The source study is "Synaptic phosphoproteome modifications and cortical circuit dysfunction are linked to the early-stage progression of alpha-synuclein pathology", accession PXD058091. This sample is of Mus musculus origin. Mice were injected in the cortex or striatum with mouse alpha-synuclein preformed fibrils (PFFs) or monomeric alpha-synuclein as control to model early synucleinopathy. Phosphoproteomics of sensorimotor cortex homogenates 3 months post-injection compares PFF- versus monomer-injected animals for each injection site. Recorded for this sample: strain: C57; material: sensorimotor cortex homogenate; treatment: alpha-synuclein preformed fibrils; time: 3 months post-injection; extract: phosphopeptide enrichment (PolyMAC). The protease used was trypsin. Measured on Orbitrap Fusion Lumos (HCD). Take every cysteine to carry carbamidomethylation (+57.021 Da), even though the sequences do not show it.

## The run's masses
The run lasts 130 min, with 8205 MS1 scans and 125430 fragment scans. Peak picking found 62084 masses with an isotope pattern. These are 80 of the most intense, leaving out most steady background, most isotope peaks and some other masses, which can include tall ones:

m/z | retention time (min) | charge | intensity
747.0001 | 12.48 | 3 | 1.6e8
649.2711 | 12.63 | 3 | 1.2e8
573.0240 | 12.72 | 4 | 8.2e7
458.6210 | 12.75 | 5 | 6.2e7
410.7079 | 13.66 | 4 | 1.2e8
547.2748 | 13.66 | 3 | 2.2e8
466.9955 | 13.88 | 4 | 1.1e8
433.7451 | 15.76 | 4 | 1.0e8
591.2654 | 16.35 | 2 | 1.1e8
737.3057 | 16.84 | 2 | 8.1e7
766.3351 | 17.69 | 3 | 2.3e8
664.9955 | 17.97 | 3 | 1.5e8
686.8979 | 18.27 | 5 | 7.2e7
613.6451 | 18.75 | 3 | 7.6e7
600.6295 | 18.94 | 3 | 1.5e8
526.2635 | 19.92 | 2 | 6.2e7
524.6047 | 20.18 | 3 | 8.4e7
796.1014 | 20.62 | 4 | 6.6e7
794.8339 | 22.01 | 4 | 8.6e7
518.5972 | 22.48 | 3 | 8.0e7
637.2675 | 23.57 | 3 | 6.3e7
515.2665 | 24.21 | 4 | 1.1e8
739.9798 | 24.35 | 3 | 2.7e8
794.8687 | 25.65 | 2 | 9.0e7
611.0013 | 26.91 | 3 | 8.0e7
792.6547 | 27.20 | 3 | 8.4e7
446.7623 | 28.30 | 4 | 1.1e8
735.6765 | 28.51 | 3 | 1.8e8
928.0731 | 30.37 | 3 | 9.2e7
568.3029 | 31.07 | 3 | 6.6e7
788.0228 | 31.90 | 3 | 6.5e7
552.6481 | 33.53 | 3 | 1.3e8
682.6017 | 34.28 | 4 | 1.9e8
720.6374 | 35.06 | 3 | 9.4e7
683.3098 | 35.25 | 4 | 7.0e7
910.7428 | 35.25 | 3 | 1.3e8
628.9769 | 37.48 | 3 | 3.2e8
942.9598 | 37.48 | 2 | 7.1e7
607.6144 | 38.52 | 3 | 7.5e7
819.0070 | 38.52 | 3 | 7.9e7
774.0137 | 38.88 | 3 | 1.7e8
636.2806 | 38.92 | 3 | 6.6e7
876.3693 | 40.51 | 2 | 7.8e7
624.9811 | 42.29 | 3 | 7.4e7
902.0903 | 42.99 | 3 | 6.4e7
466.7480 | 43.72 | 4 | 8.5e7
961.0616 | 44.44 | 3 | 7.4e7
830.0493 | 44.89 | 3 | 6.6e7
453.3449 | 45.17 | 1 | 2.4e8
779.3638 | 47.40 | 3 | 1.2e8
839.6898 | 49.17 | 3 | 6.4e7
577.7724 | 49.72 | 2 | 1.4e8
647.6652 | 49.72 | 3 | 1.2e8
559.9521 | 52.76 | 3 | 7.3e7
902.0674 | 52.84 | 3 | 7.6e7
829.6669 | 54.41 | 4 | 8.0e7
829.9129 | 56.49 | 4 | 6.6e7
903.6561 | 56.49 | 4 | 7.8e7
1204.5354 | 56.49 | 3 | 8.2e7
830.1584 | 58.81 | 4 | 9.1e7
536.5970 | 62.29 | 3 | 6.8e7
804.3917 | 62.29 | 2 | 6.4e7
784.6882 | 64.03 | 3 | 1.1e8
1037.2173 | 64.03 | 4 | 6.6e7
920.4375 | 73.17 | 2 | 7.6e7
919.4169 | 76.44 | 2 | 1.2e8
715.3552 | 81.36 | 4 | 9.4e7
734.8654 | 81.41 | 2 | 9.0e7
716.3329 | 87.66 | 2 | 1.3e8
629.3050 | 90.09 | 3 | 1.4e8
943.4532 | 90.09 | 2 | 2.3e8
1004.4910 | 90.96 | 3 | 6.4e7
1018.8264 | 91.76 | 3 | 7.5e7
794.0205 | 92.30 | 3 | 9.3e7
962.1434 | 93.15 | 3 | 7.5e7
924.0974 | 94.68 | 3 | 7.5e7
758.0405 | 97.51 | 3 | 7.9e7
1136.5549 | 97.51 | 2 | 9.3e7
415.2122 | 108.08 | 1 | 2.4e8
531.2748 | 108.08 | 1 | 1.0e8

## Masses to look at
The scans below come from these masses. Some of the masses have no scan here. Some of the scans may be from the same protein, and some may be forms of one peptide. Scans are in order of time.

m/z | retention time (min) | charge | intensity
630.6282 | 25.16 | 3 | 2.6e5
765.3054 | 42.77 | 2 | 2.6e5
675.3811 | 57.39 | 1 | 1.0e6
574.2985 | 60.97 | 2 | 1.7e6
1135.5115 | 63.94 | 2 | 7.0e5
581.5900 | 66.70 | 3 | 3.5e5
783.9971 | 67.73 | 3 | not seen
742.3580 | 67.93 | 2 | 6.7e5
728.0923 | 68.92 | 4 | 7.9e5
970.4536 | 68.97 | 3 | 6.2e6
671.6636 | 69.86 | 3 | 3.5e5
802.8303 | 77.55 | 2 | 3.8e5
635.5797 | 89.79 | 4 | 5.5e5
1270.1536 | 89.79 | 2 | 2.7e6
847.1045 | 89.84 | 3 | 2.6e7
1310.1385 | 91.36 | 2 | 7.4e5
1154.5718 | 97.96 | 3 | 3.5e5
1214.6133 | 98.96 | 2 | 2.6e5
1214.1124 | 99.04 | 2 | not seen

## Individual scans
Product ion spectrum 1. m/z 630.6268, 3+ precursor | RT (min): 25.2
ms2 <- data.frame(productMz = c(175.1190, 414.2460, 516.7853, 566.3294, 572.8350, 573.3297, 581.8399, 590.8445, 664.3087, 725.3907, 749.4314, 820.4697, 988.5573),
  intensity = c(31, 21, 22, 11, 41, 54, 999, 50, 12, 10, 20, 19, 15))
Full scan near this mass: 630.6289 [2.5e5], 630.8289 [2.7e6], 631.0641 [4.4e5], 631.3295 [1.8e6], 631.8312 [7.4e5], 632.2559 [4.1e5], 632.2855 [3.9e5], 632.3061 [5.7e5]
Potential peptides:
  QEGFS[Phospho]DRIVLCTLDR selected as M+1 (possible, 60%)
  anything else (possible, 40%)
From: Apoptosis-inducing factor 3 (Aifm3, Q3TY86), if the peptide is right
Peak identities:
- 175.1190: y1
- 573.3297: y9^2
- 664.3087: y5

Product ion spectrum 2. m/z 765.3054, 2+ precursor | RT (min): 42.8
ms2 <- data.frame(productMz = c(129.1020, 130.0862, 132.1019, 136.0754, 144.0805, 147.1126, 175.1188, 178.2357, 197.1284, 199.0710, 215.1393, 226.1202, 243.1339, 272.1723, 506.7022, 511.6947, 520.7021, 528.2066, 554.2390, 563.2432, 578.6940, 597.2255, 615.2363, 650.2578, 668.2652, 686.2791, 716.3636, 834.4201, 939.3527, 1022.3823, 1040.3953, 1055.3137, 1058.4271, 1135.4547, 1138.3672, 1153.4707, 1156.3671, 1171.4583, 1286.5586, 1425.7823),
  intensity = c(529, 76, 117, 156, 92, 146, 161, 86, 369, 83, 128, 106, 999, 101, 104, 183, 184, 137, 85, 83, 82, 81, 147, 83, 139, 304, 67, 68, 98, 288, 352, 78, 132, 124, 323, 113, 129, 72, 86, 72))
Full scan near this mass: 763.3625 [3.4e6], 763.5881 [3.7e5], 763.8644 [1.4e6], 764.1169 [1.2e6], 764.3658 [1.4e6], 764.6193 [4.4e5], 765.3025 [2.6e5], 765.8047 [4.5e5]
Potential peptides:
  SSESHSAS[Phospho]SDTIEL (possible, 55%)
  SSESHSASS[Phospho]DTIEL (unlikely, 30%)
From: Proline-rich transmembrane protein 3 (Prrt3, Q6PE13)
Peak identities under the best match:
- 132.1019: y1
- 243.1339: y2-18
- 528.2066: b5
- 578.6940: b11^2
- 597.2255: b6-18
- 615.2363: b6
- 668.2652: b7-18
- 686.2791: b7
- 1055.3137: b10
- 1138.3672: b11-18
- 1156.3671: b11

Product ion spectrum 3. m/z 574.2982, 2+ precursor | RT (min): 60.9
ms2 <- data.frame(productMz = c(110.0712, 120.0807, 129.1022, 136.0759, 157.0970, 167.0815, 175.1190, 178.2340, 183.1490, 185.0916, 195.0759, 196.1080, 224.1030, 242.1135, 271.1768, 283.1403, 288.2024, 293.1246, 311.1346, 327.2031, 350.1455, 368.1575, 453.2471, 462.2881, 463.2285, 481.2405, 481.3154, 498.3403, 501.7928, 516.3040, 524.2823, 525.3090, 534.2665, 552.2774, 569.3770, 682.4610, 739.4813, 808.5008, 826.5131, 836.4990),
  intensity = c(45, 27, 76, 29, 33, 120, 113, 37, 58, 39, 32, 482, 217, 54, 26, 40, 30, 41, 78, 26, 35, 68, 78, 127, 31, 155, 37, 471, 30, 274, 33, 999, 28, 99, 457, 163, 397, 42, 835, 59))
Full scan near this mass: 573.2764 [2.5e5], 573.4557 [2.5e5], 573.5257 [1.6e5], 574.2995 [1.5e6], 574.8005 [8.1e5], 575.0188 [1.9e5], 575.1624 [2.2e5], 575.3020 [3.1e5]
Potential peptides:
  GS[Phospho]PSGLAPILR (confident, 99%)
From: Anion exchange protein 3 (Slc4a3, P16283)
Peak identities:
- 157.0970: PS-28 internal
- 167.0815: PS-18 internal
- 175.1190: y1
- 185.0916: PS internal
- 224.1030: b3-98
- 242.1135: PSG internal
- 271.1768: y2-17
- 288.2024: y2
- 311.1346: b4-98
- 368.1575: b5-98
- 462.2881: y9^2
- 481.2405: b6-98
- 481.3154: y4-17
- 498.3403: y4
- 525.3090: precursor-98^2
- 552.2774: b7-98
- 569.3770: y5
- 682.4610: y6
- 739.4813: y7
- 808.5008: y8-18
- 826.5131: y8

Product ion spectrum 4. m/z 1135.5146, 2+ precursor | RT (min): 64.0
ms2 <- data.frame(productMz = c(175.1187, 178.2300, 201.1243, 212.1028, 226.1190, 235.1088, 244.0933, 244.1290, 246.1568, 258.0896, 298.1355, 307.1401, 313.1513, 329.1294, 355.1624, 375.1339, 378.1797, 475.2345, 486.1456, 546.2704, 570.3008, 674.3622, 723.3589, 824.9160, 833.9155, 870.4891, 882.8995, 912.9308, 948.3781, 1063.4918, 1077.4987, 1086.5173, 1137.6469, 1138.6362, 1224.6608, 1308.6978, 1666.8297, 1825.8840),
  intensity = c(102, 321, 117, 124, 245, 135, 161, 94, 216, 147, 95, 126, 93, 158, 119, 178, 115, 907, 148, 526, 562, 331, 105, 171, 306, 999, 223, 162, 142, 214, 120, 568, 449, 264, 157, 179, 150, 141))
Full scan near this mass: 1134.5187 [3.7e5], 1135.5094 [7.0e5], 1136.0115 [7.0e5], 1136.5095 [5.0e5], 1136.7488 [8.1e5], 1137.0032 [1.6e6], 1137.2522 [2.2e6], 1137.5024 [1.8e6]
Potential peptides:
  FSIGS[Phospho]DEDDSPGLPVKAPCAK (possible, 50%)
  FSIGSDEDDS[Phospho]PGLPVKAPCAK (possible, 40%)
From: Anion exchange protein 3 (Slc4a3, P16283)
Peak identities under the best match:
- 201.1243: y2-17
- 235.1088: b2
- 258.0896: PC internal
- 329.1294: APC internal
- 378.1797: y3
- 475.2345: y4
- 546.2704: y5
- 674.3622: y6
- 870.4891: y8
- 912.9308: y18-98^2
- 1086.5173: precursor-98^2
- 1137.6469: y11
- 1224.6608: y12

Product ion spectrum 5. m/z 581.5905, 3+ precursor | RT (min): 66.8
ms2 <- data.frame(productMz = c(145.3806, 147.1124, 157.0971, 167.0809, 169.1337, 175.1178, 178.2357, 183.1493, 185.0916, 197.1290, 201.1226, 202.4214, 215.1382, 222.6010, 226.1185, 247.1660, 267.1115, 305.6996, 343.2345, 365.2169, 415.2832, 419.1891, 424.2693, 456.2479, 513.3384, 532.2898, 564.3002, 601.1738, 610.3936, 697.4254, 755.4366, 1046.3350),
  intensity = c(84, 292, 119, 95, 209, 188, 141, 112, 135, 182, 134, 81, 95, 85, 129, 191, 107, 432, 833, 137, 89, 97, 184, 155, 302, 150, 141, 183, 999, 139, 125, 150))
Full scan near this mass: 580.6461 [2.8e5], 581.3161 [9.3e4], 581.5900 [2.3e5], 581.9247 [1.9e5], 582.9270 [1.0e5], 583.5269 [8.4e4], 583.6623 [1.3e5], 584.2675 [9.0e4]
Potential peptides:
  FS[Phospho]IGSDEDDSPGLPVK (possible, 60%)
  FSIGS[Phospho]DEDDSPGLPVK (unlikely, 30%)
From: Anion exchange protein 3 (Slc4a3, P16283)
Peak identities under the best match:
- 147.1124: y1
- 157.0971: SP-28 internal
- 167.0809: SP-18 internal
- 169.1337: PV-28 internal
- 185.0916: SP internal
- 197.1290: PV internal
- 305.6996: y6^2
- 343.2345: y3
- 365.2169: PGLP internal
- 513.3384: y5
- 610.3936: y6
- 697.4254: y7
- 1046.3350: b9

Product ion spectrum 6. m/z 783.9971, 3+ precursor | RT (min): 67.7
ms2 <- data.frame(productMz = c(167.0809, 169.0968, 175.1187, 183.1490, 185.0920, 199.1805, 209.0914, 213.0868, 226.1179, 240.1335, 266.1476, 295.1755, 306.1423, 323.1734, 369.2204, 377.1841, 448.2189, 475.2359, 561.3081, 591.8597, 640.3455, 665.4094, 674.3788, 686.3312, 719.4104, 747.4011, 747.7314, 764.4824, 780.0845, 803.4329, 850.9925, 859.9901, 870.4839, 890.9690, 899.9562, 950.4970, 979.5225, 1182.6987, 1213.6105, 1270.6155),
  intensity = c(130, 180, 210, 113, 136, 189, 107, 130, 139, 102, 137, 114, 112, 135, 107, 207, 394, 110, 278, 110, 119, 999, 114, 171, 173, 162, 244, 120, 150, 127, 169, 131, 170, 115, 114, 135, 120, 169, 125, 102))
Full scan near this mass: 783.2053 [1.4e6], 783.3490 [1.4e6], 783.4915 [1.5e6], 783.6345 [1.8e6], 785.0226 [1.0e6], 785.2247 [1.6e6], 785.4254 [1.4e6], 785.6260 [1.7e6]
Potential peptides:
  FS[Phospho]IGSDEDDS[Phospho]PGLPVKAPCAK (unlikely, 35%)
  FSIGS[Phospho]DEDDS[Phospho]PGLPVKAPCAK (unlikely, 20%)
  FS[Phospho]IGS[Phospho]DEDDSPGLPVKAPCAK (unlikely, 5%)
  anything else (possible, 40%)
From: Anion exchange protein 3 (Slc4a3, P16283), if the peptide is right
Peak identities under the best match:
- 475.2359: y4
- 674.3788: y6
- 870.4839: y8

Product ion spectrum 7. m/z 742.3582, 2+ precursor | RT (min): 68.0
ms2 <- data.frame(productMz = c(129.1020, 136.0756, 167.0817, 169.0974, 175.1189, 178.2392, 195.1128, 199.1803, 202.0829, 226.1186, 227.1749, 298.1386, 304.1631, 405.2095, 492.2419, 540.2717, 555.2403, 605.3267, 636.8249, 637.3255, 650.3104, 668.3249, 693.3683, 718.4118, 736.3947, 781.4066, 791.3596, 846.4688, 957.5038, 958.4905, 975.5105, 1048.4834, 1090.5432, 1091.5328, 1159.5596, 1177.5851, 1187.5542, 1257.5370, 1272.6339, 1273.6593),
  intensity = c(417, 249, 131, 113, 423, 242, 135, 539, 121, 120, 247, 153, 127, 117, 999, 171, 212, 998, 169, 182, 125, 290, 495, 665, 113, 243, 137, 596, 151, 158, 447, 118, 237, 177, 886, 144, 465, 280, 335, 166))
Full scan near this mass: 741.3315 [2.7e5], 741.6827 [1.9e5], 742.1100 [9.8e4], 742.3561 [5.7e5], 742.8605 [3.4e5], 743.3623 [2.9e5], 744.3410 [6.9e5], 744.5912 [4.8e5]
Potential peptides:
  ILS[Phospho]DEQLLSTER (confident, 99%)
From: Protein shisa-6 (Shisa6, Q3UH99)
Peak identities:
- 175.1189: y1
- 199.1803: a2
- 227.1749: b2
- 304.1631: y2
- 405.2095: y3
- 492.2419: y4
- 540.2717: b5-98
- 605.3267: y5
- 636.8249: y11-98^2
- 637.3255: y11-98^2+i
- 668.3249: b6-98
- 693.3683: precursor-98^2
- 718.4118: y6
- 781.4066: b7-98
- 846.4688: y7
- 957.5038: y8-18
- 958.4905: y8-17
- 975.5105: y8
- 1090.5432: y9
- 1159.5596: y10-98
- 1257.5370: y10
- 1272.6339: y11-98

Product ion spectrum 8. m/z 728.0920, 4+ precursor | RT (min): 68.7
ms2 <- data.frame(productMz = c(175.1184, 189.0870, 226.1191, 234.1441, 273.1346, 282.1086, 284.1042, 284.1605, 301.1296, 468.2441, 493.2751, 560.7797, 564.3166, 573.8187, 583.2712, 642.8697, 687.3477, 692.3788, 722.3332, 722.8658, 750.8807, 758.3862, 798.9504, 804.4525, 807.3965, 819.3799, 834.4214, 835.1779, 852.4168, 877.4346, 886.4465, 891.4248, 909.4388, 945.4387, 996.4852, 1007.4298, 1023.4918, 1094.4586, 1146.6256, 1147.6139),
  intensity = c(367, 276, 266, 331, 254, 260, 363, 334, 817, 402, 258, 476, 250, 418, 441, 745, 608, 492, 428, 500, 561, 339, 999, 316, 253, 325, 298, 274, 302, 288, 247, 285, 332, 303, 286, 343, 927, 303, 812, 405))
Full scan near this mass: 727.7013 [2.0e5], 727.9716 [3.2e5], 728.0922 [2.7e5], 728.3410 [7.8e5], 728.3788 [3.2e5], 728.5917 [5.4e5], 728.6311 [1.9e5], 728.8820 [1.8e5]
Potential peptides:
  TSLPQHVMEPPVGAAAAGTSGS[Phospho]SLDSFSK (possible, 45%)
  TSLPQHVMEPPVGAAAAGTSGSS[Phospho]LDSFSK (unlikely, 35%)
  anything else (unlikely, 20%)
From: Proline-rich transmembrane protein 3 (Prrt3, Q6PE13)
Peak identities under the best match:
- 189.0870: b2
- 234.1441: y2
- 284.1605: b3-18
- 468.2441: y4
- 493.2751: PPVGAA internal
- 560.7797: b10^2
- 583.2712: y5
- 687.3477: b13^2
- 722.3332: PQHVME internal
- 722.8658: b14^2
- 758.3862: b15^2
- 852.4168: y8-98
- 909.4388: y9-98
- 1023.4918: b9

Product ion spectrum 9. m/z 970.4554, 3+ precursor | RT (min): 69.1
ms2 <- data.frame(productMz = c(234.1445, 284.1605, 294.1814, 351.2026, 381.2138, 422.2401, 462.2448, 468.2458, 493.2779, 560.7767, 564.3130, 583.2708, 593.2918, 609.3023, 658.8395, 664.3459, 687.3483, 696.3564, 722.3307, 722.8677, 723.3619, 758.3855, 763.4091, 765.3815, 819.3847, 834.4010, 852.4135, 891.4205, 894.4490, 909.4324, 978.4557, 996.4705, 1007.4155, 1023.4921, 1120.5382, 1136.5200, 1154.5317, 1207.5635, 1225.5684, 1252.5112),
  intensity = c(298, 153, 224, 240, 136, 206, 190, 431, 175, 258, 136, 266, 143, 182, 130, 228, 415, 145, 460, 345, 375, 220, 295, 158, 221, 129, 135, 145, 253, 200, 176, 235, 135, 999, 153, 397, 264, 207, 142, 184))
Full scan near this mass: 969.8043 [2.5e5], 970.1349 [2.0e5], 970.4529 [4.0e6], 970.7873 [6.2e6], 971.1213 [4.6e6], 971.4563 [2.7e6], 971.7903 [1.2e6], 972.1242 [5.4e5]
Potential peptides:
  TSLPQHVMEPPVGAAAAGTSGSS[Phospho]LDSFSK (likely, 80%)
  TSLPQHVMEPPVGAAAAGTSGS[Phospho]SLDSFSK (unlikely, 15%)
From: Proline-rich transmembrane protein 3 (Prrt3, Q6PE13)
Peak identities under the best match:
- 234.1445: y2
- 284.1605: b3-18
- 294.1814: PPV internal
- 351.2026: PPVG internal
- 381.2138: y3
- 422.2401: PPVGA internal
- 462.2448: PQHV internal
- 468.2458: y4
- 493.2779: PPVGAA internal
- 560.7767: b10^2
- 583.2708: y5
- 609.3023: b11^2
- 658.8395: b12^2
- 664.3459: b6
- 687.3483: b13^2
- 696.3564: y6
- 722.3307: PQHVME internal
- 722.8677: b14^2
- 758.3855: b15^2
- 763.4091: b7
- 765.3815: y7-98
- 852.4135: y8-98
- 894.4490: b8
- 909.4324: y9-98
- 996.4705: y10-98
- 1007.4155: y9
- 1023.4921: b9
- 1120.5382: b10
- 1154.5317: y12-98
- 1225.5684: y13-98
- 1252.5112: y12

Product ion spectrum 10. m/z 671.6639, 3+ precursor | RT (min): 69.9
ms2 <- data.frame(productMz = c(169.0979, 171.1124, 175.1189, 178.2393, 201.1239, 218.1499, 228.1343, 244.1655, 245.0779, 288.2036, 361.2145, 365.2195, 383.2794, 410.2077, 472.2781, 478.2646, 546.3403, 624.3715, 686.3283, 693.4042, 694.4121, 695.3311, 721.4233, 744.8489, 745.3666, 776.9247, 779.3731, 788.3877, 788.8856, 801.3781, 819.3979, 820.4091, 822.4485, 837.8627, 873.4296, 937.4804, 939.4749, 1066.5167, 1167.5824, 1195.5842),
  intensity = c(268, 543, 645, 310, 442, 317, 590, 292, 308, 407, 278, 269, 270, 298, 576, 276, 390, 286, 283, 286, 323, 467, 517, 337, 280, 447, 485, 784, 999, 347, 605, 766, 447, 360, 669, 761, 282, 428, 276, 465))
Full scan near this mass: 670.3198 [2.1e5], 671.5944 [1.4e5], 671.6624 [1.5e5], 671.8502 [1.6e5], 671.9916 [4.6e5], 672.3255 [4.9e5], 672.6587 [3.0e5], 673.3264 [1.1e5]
Potential peptides:
  RLIYFEDEQPPTLS[Phospho]PK (confident, 98%)
From: a variant or close relative of Calcium-activated potassium channel subunit alpha-1 (Kcnma1, Q08460)
Peak identities:
- 244.1655: y2
- 361.2145: y7-98^2
- 383.2794: b3
- 410.2077: y7^2
- 546.3403: b4
- 624.3715: y6-98
- 686.3283: b11-17^2
- 693.4042: b5
- 721.4233: y7-98
- 745.3666: b12^2
- 801.3781: y7-18
- 819.3979: y7
- 822.4485: b6
- 937.4804: b7
- 1066.5167: b8

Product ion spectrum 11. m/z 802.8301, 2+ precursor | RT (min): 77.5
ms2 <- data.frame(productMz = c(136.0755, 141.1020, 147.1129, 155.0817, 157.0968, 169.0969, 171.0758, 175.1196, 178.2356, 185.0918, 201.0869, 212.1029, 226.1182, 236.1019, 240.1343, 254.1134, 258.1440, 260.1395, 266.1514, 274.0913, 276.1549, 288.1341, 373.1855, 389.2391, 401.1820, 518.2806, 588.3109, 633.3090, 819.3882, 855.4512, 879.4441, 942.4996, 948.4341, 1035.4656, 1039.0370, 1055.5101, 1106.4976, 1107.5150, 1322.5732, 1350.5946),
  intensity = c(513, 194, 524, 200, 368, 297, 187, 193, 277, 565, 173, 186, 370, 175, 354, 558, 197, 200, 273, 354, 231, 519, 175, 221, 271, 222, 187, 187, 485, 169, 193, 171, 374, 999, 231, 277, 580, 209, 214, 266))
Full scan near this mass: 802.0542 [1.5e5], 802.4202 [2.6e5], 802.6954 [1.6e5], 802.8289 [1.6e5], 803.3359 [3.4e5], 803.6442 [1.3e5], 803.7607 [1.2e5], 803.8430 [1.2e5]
Potential peptides:
  SPS[Phospho]FASEWDEIEK (probable, 95%)
From: Ankyrin repeat and SAM domain-containing protein 1A (Anks1a, P59672)
Peak identities:
- 147.1129: y1
- 157.0968: a2
- 185.0918: b2
- 254.1134: b3-98
- 258.1440: y2-18
- 276.1549: y2
- 389.2391: y3
- 401.1820: b4-98
- 518.2806: y4
- 633.3090: y5
- 819.3882: y6
- 948.4341: y7
- 1035.4656: y8
- 1106.4976: y9

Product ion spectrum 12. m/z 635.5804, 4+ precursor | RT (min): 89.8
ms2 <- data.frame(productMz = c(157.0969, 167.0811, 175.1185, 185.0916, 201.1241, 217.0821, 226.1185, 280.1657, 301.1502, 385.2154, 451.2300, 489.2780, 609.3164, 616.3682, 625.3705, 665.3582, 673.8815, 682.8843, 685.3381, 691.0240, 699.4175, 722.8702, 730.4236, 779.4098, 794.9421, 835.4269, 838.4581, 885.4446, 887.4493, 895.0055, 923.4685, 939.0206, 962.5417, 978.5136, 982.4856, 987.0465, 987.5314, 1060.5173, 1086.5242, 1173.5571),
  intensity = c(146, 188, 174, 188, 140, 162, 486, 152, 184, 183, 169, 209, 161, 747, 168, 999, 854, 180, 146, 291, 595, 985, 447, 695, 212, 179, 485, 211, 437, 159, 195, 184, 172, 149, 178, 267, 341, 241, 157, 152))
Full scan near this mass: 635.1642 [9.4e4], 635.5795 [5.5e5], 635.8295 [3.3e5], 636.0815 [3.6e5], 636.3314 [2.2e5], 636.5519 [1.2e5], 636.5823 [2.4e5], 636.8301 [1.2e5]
Potential peptides:
  GSVGPAPSLSELDLRPPS[Phospho]PINLSR (confident, 99%)
From: Proline-rich transmembrane protein 3 (Prrt3, Q6PE13)
Peak identities:
- 157.0969: VG internal
- 167.0811: PS-18 internal
- 175.1185: y1
- 185.0916: PS internal
- 201.1241: SL internal
- 217.0821: SE internal
- 226.1185: b3-18
- 301.1502: b4
- 451.2300: b6-18
- 489.2780: y4
- 616.3682: y11-98^2
- 665.3582: y11^2
- 673.8815: y12-98^2
- 691.0240: y18^3
- 699.4175: y6
- 722.8702: y12^2
- 730.4236: y13-98^2
- 779.4098: y13^2
- 794.9421: y14-98^2
- 835.4269: b10-18
- 838.4581: y15-98^2
- 887.4493: y15^2
- 895.0055: y16-98^2
- 962.5417: y9-98
- 982.4856: b11
- 987.0465: y18-98^2
- 1060.5173: y9

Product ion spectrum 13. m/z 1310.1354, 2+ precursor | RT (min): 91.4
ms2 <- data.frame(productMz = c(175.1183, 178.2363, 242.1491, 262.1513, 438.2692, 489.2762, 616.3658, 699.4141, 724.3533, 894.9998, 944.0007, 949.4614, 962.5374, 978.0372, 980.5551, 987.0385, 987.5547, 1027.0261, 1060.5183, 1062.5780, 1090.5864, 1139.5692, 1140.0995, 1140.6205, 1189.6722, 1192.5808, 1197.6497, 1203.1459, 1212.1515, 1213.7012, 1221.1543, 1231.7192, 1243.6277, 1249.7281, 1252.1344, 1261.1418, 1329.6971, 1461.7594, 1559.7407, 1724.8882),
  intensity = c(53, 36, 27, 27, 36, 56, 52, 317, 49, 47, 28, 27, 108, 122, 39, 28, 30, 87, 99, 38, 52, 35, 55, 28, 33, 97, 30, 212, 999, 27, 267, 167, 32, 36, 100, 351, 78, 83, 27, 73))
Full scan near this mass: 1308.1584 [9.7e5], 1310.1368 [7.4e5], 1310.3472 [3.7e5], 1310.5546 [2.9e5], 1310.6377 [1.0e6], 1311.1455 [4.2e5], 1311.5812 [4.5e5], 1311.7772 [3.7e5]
Compared with scan 12, this peptide measures about 79.96 Da heavier. The peaks in common include scan 12's y1, y4, y6 and y9.
Potential peptides:
  GSVGPAPS[Phospho]LSELDLRPPS[Phospho]PINLSR (likely, 75%)
  GS[Phospho]VGPAPSLSELDLRPPS[Phospho]PINLSR (unlikely, 10%)
From: Proline-rich transmembrane protein 3 (Prrt3, Q6PE13)
Peak identities under the best match:
- 175.1183: y1
- 262.1513: y2
- 438.2692: PINL internal
- 489.2762: y4
- 699.4141: y6
- 894.9998: y16-98^2
- 962.5374: y9-98
- 1027.0261: y18-98^2
- 1060.5183: y9
- 1139.5692: y21-98^2
- 1192.5808: b13-98
- 1231.7192: y11-98
- 1261.1418: precursor-98^2
- 1329.6971: y11
- 1461.7594: b15-98
- 1559.7407: b15

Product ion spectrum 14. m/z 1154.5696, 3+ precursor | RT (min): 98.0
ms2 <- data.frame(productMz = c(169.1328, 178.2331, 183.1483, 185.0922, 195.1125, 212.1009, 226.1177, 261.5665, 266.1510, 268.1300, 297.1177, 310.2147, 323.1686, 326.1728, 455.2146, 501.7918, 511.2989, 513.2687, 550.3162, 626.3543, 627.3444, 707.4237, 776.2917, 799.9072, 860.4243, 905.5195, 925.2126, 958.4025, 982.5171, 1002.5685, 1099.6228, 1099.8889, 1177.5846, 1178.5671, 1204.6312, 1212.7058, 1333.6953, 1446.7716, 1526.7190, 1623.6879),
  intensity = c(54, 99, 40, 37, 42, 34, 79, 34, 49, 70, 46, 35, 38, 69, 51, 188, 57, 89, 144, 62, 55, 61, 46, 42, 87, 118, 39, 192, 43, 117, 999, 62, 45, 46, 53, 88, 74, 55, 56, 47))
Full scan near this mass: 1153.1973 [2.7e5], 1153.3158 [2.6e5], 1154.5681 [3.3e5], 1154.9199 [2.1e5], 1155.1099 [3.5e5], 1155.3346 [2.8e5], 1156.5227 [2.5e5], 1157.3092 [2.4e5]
Potential peptides:
  HGLS[Phospho]SVDS[Phospho]LPLDELPSTVQ[Deamidated]LLPPPTPVPAPAR (unlikely, 30%)
  HGLS[Phospho]SVDS[Phospho]LPLDELPSTVQLLPPPTPVPAPAR selected as M+1 (unlikely, 25%)
  HGLSS[Phospho]VDS[Phospho]LPLDELPSTVQLLPPPTPVPAPAR selected as M+1 (unlikely, 20%)
  anything else (unlikely, 25%)
From: Proline-rich transmembrane protein 3 (Prrt3, Q6PE13), if the peptide is right
Peak identities under the best match:
- 185.0922: PS internal
- 195.1125: PP internal
- 266.1510: PAP internal
- 326.1728: PLD internal
- 455.2146: PLDE internal
- 501.7918: y10^2
- 511.2989: y5
- 550.3162: y11^2
- 707.4237: y7
- 776.2917: b7
- 905.5195: y9
- 958.4025: b9-98
- 1002.5685: y10
- 1099.6228: y11
- 1212.7058: y12
- 1623.6879: b14

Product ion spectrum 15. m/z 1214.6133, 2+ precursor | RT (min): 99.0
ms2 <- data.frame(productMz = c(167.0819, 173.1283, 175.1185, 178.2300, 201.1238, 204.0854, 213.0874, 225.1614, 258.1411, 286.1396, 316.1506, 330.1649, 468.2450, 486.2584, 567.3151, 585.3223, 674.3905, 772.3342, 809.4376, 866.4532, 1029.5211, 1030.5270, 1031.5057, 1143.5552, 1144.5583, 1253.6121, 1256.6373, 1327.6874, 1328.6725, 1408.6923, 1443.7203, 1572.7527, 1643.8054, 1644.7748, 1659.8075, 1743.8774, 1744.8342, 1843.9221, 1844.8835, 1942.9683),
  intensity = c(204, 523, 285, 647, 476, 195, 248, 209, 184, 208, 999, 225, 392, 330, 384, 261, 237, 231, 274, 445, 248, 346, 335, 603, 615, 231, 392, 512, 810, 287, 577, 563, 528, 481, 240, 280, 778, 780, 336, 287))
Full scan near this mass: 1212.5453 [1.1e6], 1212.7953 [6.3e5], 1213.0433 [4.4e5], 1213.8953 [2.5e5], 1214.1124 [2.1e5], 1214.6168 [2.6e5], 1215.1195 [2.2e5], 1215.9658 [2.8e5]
Potential peptides:
  TVDIGVVTAEDALN[Deamidated]YGFSGVMLR (likely, 70%)
  anything else (unlikely, 30%)
From: NADH dehydrogenase [ubiquinone] iron-sulfur protein 2, mitochondrial (Ndufs2, Q91WD5), if the peptide is right
Peak identities:
- 173.1283: a2
- 175.1185: y1
- 201.1238: b2
- 286.1396: DIG internal
- 316.1506: b3
- 468.2450: b5-18
- 486.2584: b5
- 567.3151: b6-18
- 585.3223: b6
- 809.4376: y7
- 866.4532: y8
- 1029.5211: y9
- 1144.5583: y10
- 1328.6725: y12
- 1443.7203: y13
- 1572.7527: y14
- 1643.8054: y15
- 1744.8342: y16
- 1843.9221: y17
- 1942.9683: y18

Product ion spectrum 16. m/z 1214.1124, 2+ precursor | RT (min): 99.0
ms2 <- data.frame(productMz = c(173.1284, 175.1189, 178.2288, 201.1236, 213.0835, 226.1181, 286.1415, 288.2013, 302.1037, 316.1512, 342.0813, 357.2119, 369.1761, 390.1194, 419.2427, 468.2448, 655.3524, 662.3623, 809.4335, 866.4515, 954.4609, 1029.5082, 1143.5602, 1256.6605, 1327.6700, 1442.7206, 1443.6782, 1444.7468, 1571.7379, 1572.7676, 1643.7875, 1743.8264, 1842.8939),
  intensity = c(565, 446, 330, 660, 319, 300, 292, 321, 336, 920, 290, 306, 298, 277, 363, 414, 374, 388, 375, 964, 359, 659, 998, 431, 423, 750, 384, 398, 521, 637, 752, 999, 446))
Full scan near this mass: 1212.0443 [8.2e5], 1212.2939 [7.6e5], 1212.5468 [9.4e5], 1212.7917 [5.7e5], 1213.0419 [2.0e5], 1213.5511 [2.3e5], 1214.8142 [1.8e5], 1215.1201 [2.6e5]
Potential peptides:
  TVDIGVVTAEDALNYGFSGVMLR (confident, 99%)
From: NADH dehydrogenase [ubiquinone] iron-sulfur protein 2, mitochondrial (Ndufs2, Q91WD5)
Peak identities:
- 173.1284: a2
- 175.1189: y1
- 201.1236: b2
- 286.1415: DIG internal
- 288.2013: y2
- 316.1512: b3
- 357.2119: GVVT internal
- 419.2427: y3
- 468.2448: b5-18
- 662.3623: y6
- 809.4335: y7
- 866.4515: y8
- 1029.5082: y9
- 1143.5602: y10
- 1256.6605: y11
- 1327.6700: y12
- 1442.7206: y13
- 1571.7379: y14
- 1743.8264: y16
- 1842.8939: y17

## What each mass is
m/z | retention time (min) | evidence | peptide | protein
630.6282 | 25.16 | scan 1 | QEGFS[Phospho]DRIVLCTLDR selected as M+1 (uncertain) | Aifm3, if the peptide is right
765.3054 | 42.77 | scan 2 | SSESHSAS[Phospho]SDTIEL (site uncertain) | Prrt3
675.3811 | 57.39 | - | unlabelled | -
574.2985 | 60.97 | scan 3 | GS[Phospho]PSGLAPILR | Slc4a3
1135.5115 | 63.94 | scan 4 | FSIGS[Phospho]DEDDSPGLPVKAPCAK (site uncertain) | Slc4a3
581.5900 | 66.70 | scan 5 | FS[Phospho]IGSDEDDSPGLPVK (site uncertain) | Slc4a3
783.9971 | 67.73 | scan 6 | FS[Phospho]IGSDEDDS[Phospho]PGLPVKAPCAK (only a guess) | Slc4a3, if the peptide is right
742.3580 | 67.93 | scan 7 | ILS[Phospho]DEQLLSTER | Shisa6
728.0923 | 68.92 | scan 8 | TSLPQHVMEPPVGAAAAGTSGS[Phospho]SLDSFSK (site uncertain) | Prrt3
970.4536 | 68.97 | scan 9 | TSLPQHVMEPPVGAAAAGTSGSS[Phospho]LDSFSK (site uncertain) | Prrt3
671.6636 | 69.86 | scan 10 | RLIYFEDEQPPTLS[Phospho]PK | a variant or close relative of Kcnma1
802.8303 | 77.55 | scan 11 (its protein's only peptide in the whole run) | SPS[Phospho]FASEWDEIEK | Anks1a (rests on one peptide)
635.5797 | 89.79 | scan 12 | GSVGPAPSLSELDLRPPS[Phospho]PINLSR | Prrt3
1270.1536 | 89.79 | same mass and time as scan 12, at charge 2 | GSVGPAPSLSELDLRPPS[Phospho]PINLSR | Prrt3
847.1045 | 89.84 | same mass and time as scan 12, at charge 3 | GSVGPAPSLSELDLRPPS[Phospho]PINLSR | Prrt3
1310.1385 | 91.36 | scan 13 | GSVGPAPS[Phospho]LSELDLRPPS[Phospho]PINLSR (site uncertain) | Prrt3
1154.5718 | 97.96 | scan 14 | HGLS[Phospho]SVDS[Phospho]LPLDELPSTVQ[Deamidated]LLPPPTPVPAPAR (only a guess) | Prrt3, if the peptide is right
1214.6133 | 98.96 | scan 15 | TVDIGVVTAEDALN[Deamidated]YGFSGVMLR (uncertain) | Ndufs2, if the peptide is right
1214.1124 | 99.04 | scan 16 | TVDIGVVTAEDALNYGFSGVMLR | Ndufs2

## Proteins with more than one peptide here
- Scans 2, 8, 9, 12 and 13: 3 peptides of Proline-rich transmembrane protein 3 (Prrt3, Q6PE13). These scans cover residues 782-805, 873-901 and 958-971 of its 971 residues. Scan 14 may belong here too.
- Scans 3, 4 and 5: 3 peptides of Anion exchange protein 3 (Slc4a3, P16283). These scans cover residues 166-186 and 295-305 of its 1227 residues. Scan 6 may belong here too.